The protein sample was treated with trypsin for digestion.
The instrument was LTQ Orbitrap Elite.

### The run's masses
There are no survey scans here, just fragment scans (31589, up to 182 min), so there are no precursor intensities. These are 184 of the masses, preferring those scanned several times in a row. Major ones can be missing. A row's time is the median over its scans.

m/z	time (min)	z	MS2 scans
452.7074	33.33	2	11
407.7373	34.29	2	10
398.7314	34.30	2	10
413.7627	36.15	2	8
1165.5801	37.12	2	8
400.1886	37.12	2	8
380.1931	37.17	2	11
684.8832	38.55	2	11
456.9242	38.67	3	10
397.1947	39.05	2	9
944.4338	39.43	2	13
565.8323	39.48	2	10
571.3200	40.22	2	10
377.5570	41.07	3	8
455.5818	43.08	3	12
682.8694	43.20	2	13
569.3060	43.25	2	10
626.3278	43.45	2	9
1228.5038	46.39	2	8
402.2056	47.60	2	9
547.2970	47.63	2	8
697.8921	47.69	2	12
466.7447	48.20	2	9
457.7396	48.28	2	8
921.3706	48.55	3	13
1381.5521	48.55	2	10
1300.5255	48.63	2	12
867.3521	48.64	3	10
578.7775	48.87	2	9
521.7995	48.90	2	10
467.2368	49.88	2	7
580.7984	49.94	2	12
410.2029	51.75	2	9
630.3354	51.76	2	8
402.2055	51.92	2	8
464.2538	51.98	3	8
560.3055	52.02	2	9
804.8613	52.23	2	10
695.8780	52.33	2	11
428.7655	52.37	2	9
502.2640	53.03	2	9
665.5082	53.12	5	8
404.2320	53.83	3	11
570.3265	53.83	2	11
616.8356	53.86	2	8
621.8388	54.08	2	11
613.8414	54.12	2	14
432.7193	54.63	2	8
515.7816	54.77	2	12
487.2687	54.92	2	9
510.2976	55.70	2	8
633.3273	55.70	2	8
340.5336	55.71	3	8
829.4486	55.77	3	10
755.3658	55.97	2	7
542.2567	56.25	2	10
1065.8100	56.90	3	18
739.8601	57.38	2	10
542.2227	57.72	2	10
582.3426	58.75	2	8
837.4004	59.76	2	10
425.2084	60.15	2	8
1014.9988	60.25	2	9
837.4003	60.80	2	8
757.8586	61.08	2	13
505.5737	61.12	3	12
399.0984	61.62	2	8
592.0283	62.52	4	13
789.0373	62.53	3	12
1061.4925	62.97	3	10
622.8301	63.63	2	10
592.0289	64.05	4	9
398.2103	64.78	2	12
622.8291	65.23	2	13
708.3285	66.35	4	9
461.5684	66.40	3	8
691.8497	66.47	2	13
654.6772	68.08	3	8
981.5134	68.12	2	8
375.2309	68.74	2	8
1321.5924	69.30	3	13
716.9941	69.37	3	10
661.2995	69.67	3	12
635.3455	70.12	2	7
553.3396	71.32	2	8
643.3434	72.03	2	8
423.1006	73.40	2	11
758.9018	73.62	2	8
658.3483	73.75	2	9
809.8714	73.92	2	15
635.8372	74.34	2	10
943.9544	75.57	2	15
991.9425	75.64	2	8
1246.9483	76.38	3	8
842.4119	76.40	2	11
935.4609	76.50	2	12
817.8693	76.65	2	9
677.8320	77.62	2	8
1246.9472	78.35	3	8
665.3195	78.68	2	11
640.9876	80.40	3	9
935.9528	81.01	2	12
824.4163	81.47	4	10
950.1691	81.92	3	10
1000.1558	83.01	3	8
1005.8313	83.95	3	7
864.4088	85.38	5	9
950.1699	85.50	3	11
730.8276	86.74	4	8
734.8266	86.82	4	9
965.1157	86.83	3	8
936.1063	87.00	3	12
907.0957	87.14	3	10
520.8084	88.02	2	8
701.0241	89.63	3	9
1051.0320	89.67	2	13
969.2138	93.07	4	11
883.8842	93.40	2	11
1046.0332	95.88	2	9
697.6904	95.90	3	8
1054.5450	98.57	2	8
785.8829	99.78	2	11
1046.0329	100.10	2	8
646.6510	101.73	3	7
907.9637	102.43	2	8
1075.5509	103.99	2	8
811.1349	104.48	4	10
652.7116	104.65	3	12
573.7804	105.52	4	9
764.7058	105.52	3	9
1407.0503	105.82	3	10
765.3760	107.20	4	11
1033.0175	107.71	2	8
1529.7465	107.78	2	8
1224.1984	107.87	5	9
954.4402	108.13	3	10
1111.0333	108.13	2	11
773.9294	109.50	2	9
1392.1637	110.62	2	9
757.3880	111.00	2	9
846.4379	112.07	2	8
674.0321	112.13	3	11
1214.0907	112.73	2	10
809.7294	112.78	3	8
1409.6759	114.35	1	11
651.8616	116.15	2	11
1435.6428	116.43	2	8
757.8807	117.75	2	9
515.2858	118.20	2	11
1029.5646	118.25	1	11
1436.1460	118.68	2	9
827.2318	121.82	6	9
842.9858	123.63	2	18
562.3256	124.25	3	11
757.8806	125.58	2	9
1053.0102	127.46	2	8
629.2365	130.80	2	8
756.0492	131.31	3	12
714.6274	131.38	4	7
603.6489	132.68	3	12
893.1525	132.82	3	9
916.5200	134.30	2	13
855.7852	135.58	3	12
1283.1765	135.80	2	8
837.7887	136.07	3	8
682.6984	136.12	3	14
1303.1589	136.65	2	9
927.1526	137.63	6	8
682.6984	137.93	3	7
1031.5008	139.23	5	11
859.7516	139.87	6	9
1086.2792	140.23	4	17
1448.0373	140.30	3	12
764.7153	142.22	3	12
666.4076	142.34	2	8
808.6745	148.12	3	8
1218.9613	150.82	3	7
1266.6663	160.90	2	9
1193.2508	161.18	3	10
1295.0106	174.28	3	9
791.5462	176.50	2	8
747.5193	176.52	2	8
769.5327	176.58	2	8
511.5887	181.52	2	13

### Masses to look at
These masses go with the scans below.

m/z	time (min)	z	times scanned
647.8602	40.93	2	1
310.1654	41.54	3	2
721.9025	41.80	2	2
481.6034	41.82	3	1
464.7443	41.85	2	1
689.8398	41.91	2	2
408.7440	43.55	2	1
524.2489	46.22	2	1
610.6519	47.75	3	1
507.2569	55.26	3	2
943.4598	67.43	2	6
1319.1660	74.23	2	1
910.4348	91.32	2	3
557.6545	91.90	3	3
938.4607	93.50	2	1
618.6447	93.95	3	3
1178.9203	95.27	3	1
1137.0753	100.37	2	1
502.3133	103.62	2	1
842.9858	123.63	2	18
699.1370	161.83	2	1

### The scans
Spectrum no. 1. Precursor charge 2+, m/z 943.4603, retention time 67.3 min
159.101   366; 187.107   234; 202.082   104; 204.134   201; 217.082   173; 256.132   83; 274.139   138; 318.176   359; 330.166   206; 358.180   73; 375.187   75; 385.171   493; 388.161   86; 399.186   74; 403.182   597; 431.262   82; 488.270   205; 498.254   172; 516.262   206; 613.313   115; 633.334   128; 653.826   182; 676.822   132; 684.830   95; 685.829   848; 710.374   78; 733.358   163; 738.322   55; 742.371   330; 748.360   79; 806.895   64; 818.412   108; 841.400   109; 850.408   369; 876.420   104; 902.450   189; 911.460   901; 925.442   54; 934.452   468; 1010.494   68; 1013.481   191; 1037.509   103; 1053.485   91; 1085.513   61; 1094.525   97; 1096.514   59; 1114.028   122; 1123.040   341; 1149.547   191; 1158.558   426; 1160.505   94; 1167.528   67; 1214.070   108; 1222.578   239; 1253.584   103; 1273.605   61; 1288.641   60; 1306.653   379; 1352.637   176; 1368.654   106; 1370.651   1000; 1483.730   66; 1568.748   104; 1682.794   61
Interpreted peaks:
187.107,b2
204.134,y2
217.082,int SE
256.132,b3-H2O
274.139,b3
318.176,y3
330.166,int SEL
358.180,int PIM[Oxidation]
375.187,a4
385.171,b4-H2O
403.182,b4
431.262,y4
488.270,a5
498.254,b5-H2O
516.262,b5
613.313,b6
633.334,y5
653.826,y11-CH4SO 2+
676.822,y11-H2O 2+
685.829,y11 2+
710.374,y12-CH4SO 2+
733.358,y12-H2O 2+
738.322,int PIM[Oxidation]HQD
742.371,y12 2+
748.360,y6
806.895,y13 2+
818.412,y14-CH4SO 2+
841.400,y14-H2O 2+
850.408,y14 2+
876.420,y7
911.460,precursor-CH4SO 2+
934.452,precursor-H2O 2+
1010.494,b9
1013.481,y8
1096.514,y9-CH4SO
1160.505,y9
1253.584,b11
1273.605,y10
1306.653,y11-CH4SO
1352.637,y11-H2O
1370.651,y11
1483.730,y12
1568.748,b13
1682.794,b14
Putative IDs:
1) SVSELPIM[Oxidation]HQDW[Oxidation]LNGK (probable, 90%)

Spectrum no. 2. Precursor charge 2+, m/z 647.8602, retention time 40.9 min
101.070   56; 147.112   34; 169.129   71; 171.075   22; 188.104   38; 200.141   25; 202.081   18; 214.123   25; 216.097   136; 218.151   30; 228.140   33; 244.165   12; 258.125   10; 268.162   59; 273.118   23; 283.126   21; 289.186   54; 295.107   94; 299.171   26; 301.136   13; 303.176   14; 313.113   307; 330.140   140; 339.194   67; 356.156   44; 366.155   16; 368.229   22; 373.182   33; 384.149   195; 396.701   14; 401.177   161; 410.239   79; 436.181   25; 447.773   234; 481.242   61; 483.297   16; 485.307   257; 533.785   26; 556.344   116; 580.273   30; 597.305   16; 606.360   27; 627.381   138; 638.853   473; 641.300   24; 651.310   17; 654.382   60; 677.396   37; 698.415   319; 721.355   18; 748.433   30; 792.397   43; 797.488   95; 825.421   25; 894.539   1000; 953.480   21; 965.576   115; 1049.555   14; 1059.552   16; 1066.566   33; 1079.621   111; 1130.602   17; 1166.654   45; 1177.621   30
Interpreted peaks:
101.070,a1
147.112,y1
188.104,a2
202.081,int SN
216.097,b2
218.151,y2
273.118,int SNA
289.186,y3
313.113,b3-NH3
330.140,b3
373.182,a4
384.149,b4-NH3
401.177,b4
410.239,int PVAAA
447.773,y10 2+
483.297,y11 2+
485.307,y5
556.344,y6
580.273,b6-NH3
627.381,y7
638.853,precursor-H2O 2+
651.310,b7-NH3
698.415,y8
721.355,b8-H2O
792.397,b9-H2O
797.488,y9
894.539,y10
965.576,y11
1059.552,b12-H2O
1079.621,y12
1130.602,b13-H2O
1166.654,y13
Putative IDs:
1) QSNAPVAAAPVAAK (confident, 99%)

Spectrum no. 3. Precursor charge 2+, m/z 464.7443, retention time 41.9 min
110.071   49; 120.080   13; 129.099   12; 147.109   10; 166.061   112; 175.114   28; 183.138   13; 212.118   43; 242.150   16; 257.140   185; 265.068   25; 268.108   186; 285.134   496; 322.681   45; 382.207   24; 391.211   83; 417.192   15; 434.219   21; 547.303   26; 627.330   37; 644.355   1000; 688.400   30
Interpreted peaks:
110.071,immonium H
120.080,immonium F
257.140,a2
285.134,b2
322.681,y5 2+
391.211,y6 2+
417.192,y3-NH3
434.219,y3
547.303,y4
627.330,y5-NH3
644.355,y5
Putative IDs:
1) FHPIMQR (probable, 95%)

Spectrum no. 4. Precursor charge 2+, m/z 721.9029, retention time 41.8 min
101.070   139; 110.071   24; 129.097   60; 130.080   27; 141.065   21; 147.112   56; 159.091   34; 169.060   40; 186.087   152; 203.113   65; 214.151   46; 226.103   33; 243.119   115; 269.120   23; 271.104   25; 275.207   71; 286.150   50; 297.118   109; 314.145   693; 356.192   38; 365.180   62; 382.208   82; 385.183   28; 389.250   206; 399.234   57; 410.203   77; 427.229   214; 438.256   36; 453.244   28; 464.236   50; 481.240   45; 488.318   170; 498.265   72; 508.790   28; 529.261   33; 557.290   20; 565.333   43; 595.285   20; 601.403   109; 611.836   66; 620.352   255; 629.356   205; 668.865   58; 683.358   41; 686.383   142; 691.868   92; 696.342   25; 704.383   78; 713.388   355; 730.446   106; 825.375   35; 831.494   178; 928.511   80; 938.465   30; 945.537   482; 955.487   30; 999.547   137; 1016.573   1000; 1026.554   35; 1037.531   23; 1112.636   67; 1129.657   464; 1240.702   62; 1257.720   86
Interpreted peaks:
101.070,immonium Q
147.112,y1
169.060,b2-NH3
186.087,b2
275.207,y2
286.150,a3
297.118,b3-NH3
314.145,b3
356.192,int NQL
389.250,y3
399.234,a4
410.203,b4-NH3
427.229,b4
481.240,b5-NH3
488.318,y4
498.265,b5
508.790,y9 2+
565.333,y10 2+
595.285,b6-NH3
601.403,y5
620.352,y11-H2O 2+
629.356,y11 2+
686.383,y12 2+
713.388,precursor-NH3 2+
730.446,y6
825.375,b8-NH3
831.494,y7
928.511,y8-NH3
938.465,b9-NH3
945.537,y8
955.487,b9
999.547,y9-NH3
1016.573,y9
1037.531,b10-NH3
1112.636,y10-NH3
1129.657,y10
1257.720,y11
Putative IDs:
1) ANQLANTEIVNKK (confident, 99%)

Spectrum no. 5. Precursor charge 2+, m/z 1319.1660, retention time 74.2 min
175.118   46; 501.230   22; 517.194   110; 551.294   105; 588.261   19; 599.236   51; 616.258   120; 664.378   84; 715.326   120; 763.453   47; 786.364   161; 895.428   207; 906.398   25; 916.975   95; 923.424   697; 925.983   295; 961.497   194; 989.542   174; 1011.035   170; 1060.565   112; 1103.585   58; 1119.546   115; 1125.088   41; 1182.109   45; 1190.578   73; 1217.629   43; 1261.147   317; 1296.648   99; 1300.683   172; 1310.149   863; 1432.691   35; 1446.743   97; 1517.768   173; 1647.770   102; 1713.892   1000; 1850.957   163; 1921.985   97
Interpreted peaks:
175.118,y1
517.194,b5
551.294,y4
588.261,a6
599.236,b6-NH3
616.258,b6
664.378,y5
715.326,b7
763.453,y6
786.364,b8
895.428,a9
906.398,b9-NH3
916.975,y16-H2O 2+
923.424,b9
925.983,y16 2+
961.497,y17 2+
989.542,y8
1011.035,y18 2+
1060.565,y19 2+
1103.585,y9
1119.546,b11
1125.088,y20 2+
1182.109,y21 2+
1190.578,b12
1217.629,y22 2+
1261.147,y23 2+
1310.149,precursor-NH3 2+
1432.691,b14
1446.743,y12
1517.768,y13
1647.770,b16
1713.892,y15
1850.957,y16
1921.985,y17
Putative IDs:
1) DSANEVVAHPVAQNTNPEVITFQR via the M+1 peak (probable, 90%)

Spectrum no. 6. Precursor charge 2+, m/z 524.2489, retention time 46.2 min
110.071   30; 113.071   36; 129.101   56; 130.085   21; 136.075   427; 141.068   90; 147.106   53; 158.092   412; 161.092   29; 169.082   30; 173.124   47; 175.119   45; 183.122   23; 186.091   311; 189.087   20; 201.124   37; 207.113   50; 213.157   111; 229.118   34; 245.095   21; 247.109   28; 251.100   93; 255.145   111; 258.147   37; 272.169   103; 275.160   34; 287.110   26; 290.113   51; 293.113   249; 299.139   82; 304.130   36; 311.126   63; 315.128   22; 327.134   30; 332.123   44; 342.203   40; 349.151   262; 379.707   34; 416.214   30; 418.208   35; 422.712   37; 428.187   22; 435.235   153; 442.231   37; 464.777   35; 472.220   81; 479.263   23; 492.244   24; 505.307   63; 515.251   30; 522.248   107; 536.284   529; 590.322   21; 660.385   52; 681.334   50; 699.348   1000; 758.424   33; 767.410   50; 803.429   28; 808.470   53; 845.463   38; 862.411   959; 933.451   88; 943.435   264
Interpreted peaks:
136.075,immonium Y
158.092,a2
175.119,y1
186.091,b2
255.145,y2-NH3
272.169,y2
299.139,int YY-CO
327.134,int YY
332.123,b3-NH3
349.151,b3
418.208,y3-NH3
435.235,y3
515.251,precursor-H2O 2+
536.284,y4
681.334,y5-H2O
699.348,y5
862.411,y6
933.451,y7
Putative IDs:
1) NAYYTYPR (confident, 99%)

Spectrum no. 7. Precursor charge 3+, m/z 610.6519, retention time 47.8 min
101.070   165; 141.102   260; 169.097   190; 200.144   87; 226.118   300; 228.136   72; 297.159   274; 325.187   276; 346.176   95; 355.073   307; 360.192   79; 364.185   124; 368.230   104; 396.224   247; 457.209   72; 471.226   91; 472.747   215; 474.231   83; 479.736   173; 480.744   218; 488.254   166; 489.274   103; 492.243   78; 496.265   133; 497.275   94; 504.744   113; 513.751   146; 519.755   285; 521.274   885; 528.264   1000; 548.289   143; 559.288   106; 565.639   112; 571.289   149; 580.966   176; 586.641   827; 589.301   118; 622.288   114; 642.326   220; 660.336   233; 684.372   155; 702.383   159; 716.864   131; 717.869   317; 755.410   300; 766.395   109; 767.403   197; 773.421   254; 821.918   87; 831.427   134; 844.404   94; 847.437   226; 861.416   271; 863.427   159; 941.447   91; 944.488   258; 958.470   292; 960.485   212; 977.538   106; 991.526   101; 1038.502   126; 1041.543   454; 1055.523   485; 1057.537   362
Interpreted peaks:
101.070,immonium Q
141.102,a2
169.097,b2
297.159,b3
325.187,int PQV
346.176,int VYT-H2O
364.185,int VYT
368.230,a4
396.224,b4
472.747,y8 2+
488.254,int PQVY
492.243,int QVYT
559.288,b5
589.301,int PQVYT
622.288,y5
642.326,b6-H2O
660.336,b6
702.383,int PQVYTI
717.869,y12 2+
755.410,b7-H2O
767.403,y13 2+
773.421,b7
831.427,y14 2+
847.437,y7
944.488,y8
1057.537,y9
Putative IDs:
1) APQVYTIP[Oxidation]PPKEQM[Oxidation]AK (unlikely, 25%)
2) APQVYTIPP[Oxidation]PKEQM[Oxidation]AK (unlikely, 25%)
3) APQVYTIPPP[Oxidation]KEQM[Oxidation]AK (unlikely, 20%)
The doubt is over which residue is modified.

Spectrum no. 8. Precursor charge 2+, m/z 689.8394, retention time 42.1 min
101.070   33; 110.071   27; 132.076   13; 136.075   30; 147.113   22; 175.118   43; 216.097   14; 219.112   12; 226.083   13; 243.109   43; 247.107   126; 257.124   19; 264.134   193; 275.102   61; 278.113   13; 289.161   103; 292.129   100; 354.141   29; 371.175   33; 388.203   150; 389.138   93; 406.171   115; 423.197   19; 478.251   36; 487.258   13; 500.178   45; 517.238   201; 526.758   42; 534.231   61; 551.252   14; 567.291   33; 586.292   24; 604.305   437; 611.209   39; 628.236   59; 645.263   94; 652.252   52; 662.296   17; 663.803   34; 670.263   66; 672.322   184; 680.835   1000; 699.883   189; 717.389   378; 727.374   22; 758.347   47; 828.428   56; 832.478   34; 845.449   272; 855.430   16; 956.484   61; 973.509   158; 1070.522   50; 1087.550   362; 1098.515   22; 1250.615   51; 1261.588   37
Interpreted peaks:
101.070,a1
136.075,immonium Y
175.118,y1
243.109,int NQ
257.124,int QQ
264.134,a2
275.102,b2-NH3
278.113,int YN
289.161,y2
292.129,b2
406.171,b3
478.251,y8-H2O 2+
487.258,y8 2+
534.231,b4
586.292,y5-H2O
604.305,y5
645.263,b5-NH3
662.296,b5
680.835,precursor-H2O 2+
717.389,y6
758.347,b6-NH3
828.428,y7-NH3
845.449,y7
956.484,y8-NH3
973.509,y8
1070.522,y9-NH3
1087.550,y9
1250.615,y10
Putative IDs:
1) QYNQQLSEVNR (confident, 99%)

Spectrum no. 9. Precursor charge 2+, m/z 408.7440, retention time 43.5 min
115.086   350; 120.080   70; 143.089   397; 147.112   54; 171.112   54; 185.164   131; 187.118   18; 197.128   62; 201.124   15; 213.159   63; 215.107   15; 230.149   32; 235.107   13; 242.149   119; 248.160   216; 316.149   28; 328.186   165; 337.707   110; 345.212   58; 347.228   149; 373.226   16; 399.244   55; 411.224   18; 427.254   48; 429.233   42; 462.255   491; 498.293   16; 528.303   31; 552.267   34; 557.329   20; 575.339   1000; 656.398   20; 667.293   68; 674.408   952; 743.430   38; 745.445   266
Interpreted peaks:
115.086,a2
147.112,y1
171.112,int AV
185.164,int VI-CO
201.124,int VT
213.159,int VI
230.149,y2-H2O
242.149,b3
248.160,y2
316.149,int DVT
328.186,int VID
337.707,y6 2+
347.228,y3
373.226,y7 2+
427.254,int VIDV
429.233,int IDVT
462.255,y4
557.329,y5-H2O
575.339,y5
656.398,y6-H2O
674.408,y6
745.445,y7
Putative IDs:
1) AAVIDVTK (confident, 99%)

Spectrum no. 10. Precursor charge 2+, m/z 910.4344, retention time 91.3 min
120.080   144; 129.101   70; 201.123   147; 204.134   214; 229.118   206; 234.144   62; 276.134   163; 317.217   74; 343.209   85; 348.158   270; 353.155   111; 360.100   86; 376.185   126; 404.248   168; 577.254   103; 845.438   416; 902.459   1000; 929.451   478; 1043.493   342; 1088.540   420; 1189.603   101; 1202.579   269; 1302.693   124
Interpreted peaks: no ion series assigned
Putative IDs: no reliable match

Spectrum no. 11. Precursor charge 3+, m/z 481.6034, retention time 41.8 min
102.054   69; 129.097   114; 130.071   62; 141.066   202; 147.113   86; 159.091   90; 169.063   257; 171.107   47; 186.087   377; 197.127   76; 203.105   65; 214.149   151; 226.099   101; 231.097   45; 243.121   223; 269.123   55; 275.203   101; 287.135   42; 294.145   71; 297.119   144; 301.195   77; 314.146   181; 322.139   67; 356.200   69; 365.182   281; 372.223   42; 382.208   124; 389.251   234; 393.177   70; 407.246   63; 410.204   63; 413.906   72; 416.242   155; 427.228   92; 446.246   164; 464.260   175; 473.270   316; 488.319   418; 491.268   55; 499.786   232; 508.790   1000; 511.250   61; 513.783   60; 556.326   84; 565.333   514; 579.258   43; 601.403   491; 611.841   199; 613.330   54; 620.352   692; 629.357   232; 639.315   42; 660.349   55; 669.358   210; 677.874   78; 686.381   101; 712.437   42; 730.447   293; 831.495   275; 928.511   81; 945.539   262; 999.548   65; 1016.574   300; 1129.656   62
Same neutral mass as scan 4, at another charge and at about the same time. Recurring here: that scan's y7, y8, y9, y9 2+, y10, y10 2+, y11 2+ and y12 2+.
Interpreted peaks:
102.054,immonium E
147.113,y1
169.063,b2-NH3
186.087,b2
231.097,int TE
269.123,int ANT-H2O
287.135,int ANT
297.119,b3-NH3
314.146,b3
372.223,y3-NH3
389.251,y3
407.246,y7-H2O 2+
410.204,b4-NH3
427.228,b4
464.260,y8-H2O 2+
473.270,y8 2+
488.319,y4
499.786,y9-H2O 2+
508.790,y9 2+
556.326,y10-H2O 2+
565.333,y10 2+
601.403,y5
620.352,y11-H2O 2+
629.357,y11 2+
677.874,y12-NH3 2+
686.381,y12 2+
712.437,y6-H2O
730.447,y6
831.495,y7
928.511,y8-NH3
945.539,y8
999.548,y9-NH3
1016.574,y9
1129.656,y10
Putative IDs:
1) ANQLANTEIVNKK (confident, 99%)

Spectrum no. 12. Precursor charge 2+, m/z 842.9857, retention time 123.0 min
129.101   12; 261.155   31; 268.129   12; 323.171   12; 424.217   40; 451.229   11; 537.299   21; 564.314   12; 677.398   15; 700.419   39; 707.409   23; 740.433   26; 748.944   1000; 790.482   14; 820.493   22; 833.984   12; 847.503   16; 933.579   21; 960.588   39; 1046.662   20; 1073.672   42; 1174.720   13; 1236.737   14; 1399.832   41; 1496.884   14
Interpreted peaks:
129.101,y1-H2O
261.155,y2
268.129,b3-H2O
323.171,int PPQ
424.217,y3
451.229,int PPQQ
537.299,y4
564.314,int PPQQL
677.398,int PPQQLI
700.419,y12 2+
707.409,y6
740.433,y13-NH3 2+
748.944,y13 2+
820.493,y7
833.984,precursor-H2O 2+
933.579,y8
1046.662,y9
1174.720,y10
1399.832,y12
1496.884,y13
Putative IDs:
1) STPPQQLILGIIYNK (confident, 99%)

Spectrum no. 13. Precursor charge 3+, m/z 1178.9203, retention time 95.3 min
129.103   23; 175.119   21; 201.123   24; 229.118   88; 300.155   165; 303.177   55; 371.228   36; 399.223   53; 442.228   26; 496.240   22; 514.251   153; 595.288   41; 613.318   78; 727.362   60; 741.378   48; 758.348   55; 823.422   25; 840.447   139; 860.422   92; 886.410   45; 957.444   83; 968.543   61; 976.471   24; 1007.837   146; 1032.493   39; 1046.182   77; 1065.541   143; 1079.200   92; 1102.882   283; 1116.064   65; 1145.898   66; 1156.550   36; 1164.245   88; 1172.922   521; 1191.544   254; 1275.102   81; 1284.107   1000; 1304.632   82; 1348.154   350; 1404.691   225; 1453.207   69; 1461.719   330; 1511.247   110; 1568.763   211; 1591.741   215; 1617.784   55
Interpreted peaks:
175.119,y1
201.123,a2
229.118,b2
300.155,b3
303.177,y2
371.228,a4
399.223,b4
442.228,int DVNL
496.240,b5-H2O
514.251,b5
595.288,y4
613.318,b6
727.362,b7
758.348,y5
823.422,b8-NH3
840.447,b8
860.422,y14 2+
886.410,y6
957.444,y7
968.543,b9
1032.493,y17 2+
1065.541,b20 2+
1079.200,y28 3+
1102.882,y29 3+
1116.064,b21 2+
1145.898,y30 3+
1156.550,y19 2+
1172.922,precursor-H2O 3+
1191.544,y9
1275.102,y22-H2O 2+
1284.107,y22 2+
1304.632,y10
1348.154,y23 2+
1404.691,y24 2+
1453.207,y25-NH3 2+
1461.719,y25 2+
1511.247,y26 2+
1568.763,y27 2+
1591.741,y13
Putative IDs:
1) VEAVDVNLKPASTFTNEKGETISFAQYYEQR (confident, 99%)

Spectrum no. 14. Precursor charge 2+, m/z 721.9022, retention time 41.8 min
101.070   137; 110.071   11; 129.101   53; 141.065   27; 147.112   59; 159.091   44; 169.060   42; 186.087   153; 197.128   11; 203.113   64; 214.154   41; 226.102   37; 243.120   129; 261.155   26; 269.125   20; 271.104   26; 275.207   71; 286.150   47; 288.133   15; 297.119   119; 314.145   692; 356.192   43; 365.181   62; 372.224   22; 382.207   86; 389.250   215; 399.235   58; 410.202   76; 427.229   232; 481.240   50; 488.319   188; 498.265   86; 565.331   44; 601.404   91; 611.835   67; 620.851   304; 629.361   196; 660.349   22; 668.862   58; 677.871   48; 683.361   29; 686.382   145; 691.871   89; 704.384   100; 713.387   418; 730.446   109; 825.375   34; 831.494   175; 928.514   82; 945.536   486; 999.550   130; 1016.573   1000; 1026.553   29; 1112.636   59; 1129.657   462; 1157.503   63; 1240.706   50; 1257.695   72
Same precursor as scan 4 and at about the same time. Recurring here: that scan's y6, y7, y8, y9, y10, y10 2+, y11 2+ and y12 2+.
Interpreted peaks:
101.070,immonium Q
129.101,y1-H2O
147.112,y1
169.060,b2-NH3
186.087,b2
275.207,y2
286.150,a3
297.119,b3-NH3
314.145,b3
356.192,int NQL
372.224,y3-NH3
389.250,y3
399.235,a4
410.202,b4-NH3
427.229,b4
481.240,b5-NH3
488.319,y4
498.265,b5
565.331,y10 2+
601.404,y5
620.851,y11-NH3 2+
629.361,y11 2+
677.871,y12-NH3 2+
686.382,y12 2+
713.387,precursor-NH3 2+
730.446,y6
825.375,b8-NH3
831.494,y7
928.514,y8-NH3
945.536,y8
999.550,y9-NH3
1016.573,y9
1112.636,y10-NH3
1129.657,y10
Putative IDs:
1) ANQLANTEIVNKK (confident, 99%)

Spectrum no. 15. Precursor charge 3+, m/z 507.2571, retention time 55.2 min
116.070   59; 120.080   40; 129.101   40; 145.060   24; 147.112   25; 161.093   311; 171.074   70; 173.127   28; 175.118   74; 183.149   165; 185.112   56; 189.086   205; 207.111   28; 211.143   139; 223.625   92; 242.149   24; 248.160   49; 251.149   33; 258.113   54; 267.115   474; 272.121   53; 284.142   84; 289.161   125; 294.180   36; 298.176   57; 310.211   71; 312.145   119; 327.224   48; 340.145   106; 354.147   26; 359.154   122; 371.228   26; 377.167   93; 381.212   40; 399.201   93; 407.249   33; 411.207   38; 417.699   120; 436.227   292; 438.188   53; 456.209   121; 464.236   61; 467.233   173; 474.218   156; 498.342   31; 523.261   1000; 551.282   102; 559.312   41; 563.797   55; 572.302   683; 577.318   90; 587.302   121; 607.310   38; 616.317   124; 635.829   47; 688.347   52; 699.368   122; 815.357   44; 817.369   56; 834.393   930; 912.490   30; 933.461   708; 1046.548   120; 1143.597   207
Interpreted peaks: no ion series assigned
Putative IDs: unassigned

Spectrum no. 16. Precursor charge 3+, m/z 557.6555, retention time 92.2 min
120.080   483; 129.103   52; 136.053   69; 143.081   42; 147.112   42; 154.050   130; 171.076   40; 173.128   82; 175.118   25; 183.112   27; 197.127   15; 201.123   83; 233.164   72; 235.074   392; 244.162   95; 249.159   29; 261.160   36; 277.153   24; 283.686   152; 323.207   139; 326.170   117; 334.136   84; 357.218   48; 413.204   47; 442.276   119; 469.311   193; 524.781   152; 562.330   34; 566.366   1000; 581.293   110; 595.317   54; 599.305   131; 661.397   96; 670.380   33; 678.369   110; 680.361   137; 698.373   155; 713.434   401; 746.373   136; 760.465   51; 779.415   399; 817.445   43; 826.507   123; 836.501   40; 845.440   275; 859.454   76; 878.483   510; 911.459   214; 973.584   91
Interpreted peaks: no ion series assigned
Putative IDs: unassigned

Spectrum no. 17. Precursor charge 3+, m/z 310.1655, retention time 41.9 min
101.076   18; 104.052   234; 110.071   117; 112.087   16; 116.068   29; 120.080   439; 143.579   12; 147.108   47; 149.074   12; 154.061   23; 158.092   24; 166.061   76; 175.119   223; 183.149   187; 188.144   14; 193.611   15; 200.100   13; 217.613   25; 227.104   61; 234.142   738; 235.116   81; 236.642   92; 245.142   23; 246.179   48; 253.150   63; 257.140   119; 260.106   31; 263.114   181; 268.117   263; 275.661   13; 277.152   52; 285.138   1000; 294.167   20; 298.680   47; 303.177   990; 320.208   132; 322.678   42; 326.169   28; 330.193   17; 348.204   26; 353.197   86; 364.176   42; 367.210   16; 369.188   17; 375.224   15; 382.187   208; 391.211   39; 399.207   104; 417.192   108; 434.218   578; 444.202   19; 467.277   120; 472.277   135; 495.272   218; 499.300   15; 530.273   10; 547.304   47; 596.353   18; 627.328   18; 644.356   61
The same neutral mass as scan 3, at another charge and at about the same time. Shared peaks include scan 3's b2, y3, y4, y5, y5 2+ and y6 2+.
Interpreted peaks:
104.052,immonium M
110.071,immonium H
112.087,immonium R-NH3
120.080,immonium F
143.579,y2-NH3 2+
158.092,y1-NH3
175.119,y1
217.613,y3 2+
257.140,a2
260.106,int MQ
285.138,b2
303.177,y2
322.678,y5 2+
348.204,int HPI
364.176,b3-H2O
382.187,b3
391.211,y6 2+
417.192,y3-NH3
434.218,y3
467.277,a4
495.272,b4
530.273,y4-NH3
547.304,y4
627.328,y5-NH3
644.356,y5
Putative IDs:
1) FHPIMQR (confident, 99%)

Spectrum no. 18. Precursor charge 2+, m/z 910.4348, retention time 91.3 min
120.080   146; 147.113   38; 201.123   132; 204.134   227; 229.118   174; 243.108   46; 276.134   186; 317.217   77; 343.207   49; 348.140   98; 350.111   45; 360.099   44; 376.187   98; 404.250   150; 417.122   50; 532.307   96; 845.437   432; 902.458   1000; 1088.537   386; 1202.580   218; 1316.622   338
Interpreted peaks: no ion series assigned
Putative IDs: no peptide assigned

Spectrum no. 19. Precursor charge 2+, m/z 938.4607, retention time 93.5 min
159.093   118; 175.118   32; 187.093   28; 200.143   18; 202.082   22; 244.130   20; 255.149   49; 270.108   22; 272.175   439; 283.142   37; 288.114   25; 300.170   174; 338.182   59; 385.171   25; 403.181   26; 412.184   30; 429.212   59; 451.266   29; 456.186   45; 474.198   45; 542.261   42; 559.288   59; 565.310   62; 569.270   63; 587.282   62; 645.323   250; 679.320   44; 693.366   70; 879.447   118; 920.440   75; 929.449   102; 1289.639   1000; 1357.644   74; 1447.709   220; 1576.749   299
Interpreted peaks:
159.093,immonium W
175.118,y1
272.175,a2
283.142,int PAN
300.170,b2
338.182,y2
385.171,int EGTP
429.212,b3
451.266,y3
559.288,a5
565.310,y4
569.270,b5-H2O
587.282,b5
645.323,y10 2+
693.366,y5
879.447,y6
929.449,precursor-H2O 2+
1289.639,y10
1447.709,y12
1576.749,y13
Putative IDs:
1) WIEGTPANQWQNLYR (confident, 99%)

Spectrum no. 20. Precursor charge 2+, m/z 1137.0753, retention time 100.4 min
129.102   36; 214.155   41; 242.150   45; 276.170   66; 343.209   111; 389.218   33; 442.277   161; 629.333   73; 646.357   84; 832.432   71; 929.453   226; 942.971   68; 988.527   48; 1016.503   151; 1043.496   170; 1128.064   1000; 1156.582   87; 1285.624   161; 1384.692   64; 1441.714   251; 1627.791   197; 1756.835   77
Interpreted peaks:
214.155,a2
242.150,b2
276.170,int FK
343.209,y3
389.218,b3
442.277,y4
629.333,b5-NH3
646.357,b5
832.432,b6
929.453,y9
942.971,y17 2+
988.527,b8
1016.503,y18 2+
1043.496,y10
1128.064,precursor-H2O 2+
1156.582,y11
1285.624,y12
1384.692,y13
1441.714,y14
1627.791,y15
1756.835,y16
Putative IDs:
1) QIFKEWGVEINPGSMDVPAR (confident, 99%)

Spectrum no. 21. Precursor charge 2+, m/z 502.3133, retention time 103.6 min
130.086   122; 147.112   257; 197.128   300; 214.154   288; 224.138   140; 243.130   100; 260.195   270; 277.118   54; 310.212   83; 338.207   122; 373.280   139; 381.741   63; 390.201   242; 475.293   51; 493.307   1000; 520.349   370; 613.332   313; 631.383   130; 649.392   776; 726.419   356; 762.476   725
Interpreted peaks:
130.086,y1-NH3
147.112,y1
214.154,a2
224.138,b2-H2O
260.195,y2
277.118,int EF
338.207,b3-NH3
373.280,y3
381.741,y6 2+
390.201,int IEF
493.307,precursor-H2O 2+
520.349,y4
613.332,b5-H2O
631.383,y5-H2O
649.392,y5
726.419,b6-H2O
762.476,y6
Putative IDs:
1) QLIEFLIK (confident, 99%)

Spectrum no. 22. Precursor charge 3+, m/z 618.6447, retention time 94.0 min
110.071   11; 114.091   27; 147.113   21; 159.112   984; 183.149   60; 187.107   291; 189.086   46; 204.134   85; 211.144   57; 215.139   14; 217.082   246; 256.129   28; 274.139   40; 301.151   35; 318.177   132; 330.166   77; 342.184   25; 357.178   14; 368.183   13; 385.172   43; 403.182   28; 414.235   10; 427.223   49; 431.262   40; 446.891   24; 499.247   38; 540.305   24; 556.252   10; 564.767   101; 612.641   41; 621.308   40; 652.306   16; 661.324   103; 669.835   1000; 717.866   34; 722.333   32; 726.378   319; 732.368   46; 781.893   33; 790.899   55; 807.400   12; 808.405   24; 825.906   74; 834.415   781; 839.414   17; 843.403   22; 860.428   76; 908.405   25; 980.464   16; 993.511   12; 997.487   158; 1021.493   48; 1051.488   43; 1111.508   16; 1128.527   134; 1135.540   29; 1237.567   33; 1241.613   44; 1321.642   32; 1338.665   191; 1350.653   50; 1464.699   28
Compared with scan 1, the neutral mass is about 31.99 Da lighter. Shared peaks include that scan's b2, b3, b4, y2, y3 and y4. Moved by the same mass, divided by the ion's charge: scan 1's y9 to 1128.527, y10 to 1241.613, y11 to 1338.665, y11 2+ to 669.835, y12 2+ to 726.378.
Interpreted peaks:
110.071,immonium H
147.113,y1
159.112,a2
183.149,int LP-CO
187.107,b2
189.086,int SE-CO
204.134,y2
211.144,int LP
217.082,int SE
256.129,b3-H2O
274.139,b3
301.151,y3-NH3
318.177,y3
330.166,int SEL
342.184,int PIM
385.172,b4-H2O
403.182,b4
414.235,y4-NH3
431.262,y4
499.247,y8 2+
556.252,y9-NH3 2+
564.767,y9 2+
612.641,precursor-H2O 3+
621.308,y10 2+
661.324,y11-NH3 2+
669.835,y11 2+
717.866,y12-NH3 2+
722.333,int PIMHQD
726.378,y12 2+
732.368,y6
781.893,y13-H2O 2+
790.899,y13 2+
825.906,b14 2+
834.415,y14 2+
843.403,y7-NH3
860.428,y7
980.464,y8-NH3
997.487,y8
1111.508,y9-NH3
1128.527,y9
1241.613,y10
1321.642,y11-NH3
1338.665,y11
Putative IDs:
1) SVSELPIMHQDWLNGK (confident, 99%)

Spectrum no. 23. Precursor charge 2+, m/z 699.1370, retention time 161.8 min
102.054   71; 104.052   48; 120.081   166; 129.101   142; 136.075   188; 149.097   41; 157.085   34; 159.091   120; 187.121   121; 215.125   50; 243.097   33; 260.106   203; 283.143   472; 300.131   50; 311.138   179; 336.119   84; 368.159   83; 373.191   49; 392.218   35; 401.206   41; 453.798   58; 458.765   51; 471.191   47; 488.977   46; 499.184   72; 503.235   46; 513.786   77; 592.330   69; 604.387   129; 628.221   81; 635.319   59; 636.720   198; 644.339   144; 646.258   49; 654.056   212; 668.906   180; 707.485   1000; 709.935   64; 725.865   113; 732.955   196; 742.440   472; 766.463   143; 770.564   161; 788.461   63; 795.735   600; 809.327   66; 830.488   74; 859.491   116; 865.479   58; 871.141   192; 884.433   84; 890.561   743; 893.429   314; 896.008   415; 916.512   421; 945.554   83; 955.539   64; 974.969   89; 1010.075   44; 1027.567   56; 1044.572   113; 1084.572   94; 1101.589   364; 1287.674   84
Interpreted peaks: no ion series assigned
Putative IDs: unassigned

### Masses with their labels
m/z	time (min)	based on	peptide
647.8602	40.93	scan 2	QSNAPVAAAPVAAK
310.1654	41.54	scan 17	FHPIMQR
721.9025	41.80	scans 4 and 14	ANQLANTEIVNKK
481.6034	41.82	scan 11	ANQLANTEIVNKK
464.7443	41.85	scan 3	FHPIMQR
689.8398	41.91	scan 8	QYNQQLSEVNR
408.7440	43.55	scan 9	AAVIDVTK
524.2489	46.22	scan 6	NAYYTYPR
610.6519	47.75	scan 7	APQVYTIP[Oxidation]PPKEQM[Oxidation]AK (only a guess)
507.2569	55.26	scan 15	not assigned
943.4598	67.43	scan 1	SVSELPIM[Oxidation]HQDW[Oxidation]LNGK
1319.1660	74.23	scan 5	DSANEVVAHPVAQNTNPEVITFQR via the M+1 peak
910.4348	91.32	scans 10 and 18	not assigned
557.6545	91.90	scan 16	not assigned
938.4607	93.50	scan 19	WIEGTPANQWQNLYR
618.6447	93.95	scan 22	SVSELPIMHQDWLNGK
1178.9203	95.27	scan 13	VEAVDVNLKPASTFTNEKGETISFAQYYEQR
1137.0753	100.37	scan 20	QIFKEWGVEINPGSMDVPAR
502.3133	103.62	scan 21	QLIEFLIK
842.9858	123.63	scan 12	STPPQQLILGIIYNK
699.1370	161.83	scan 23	not assigned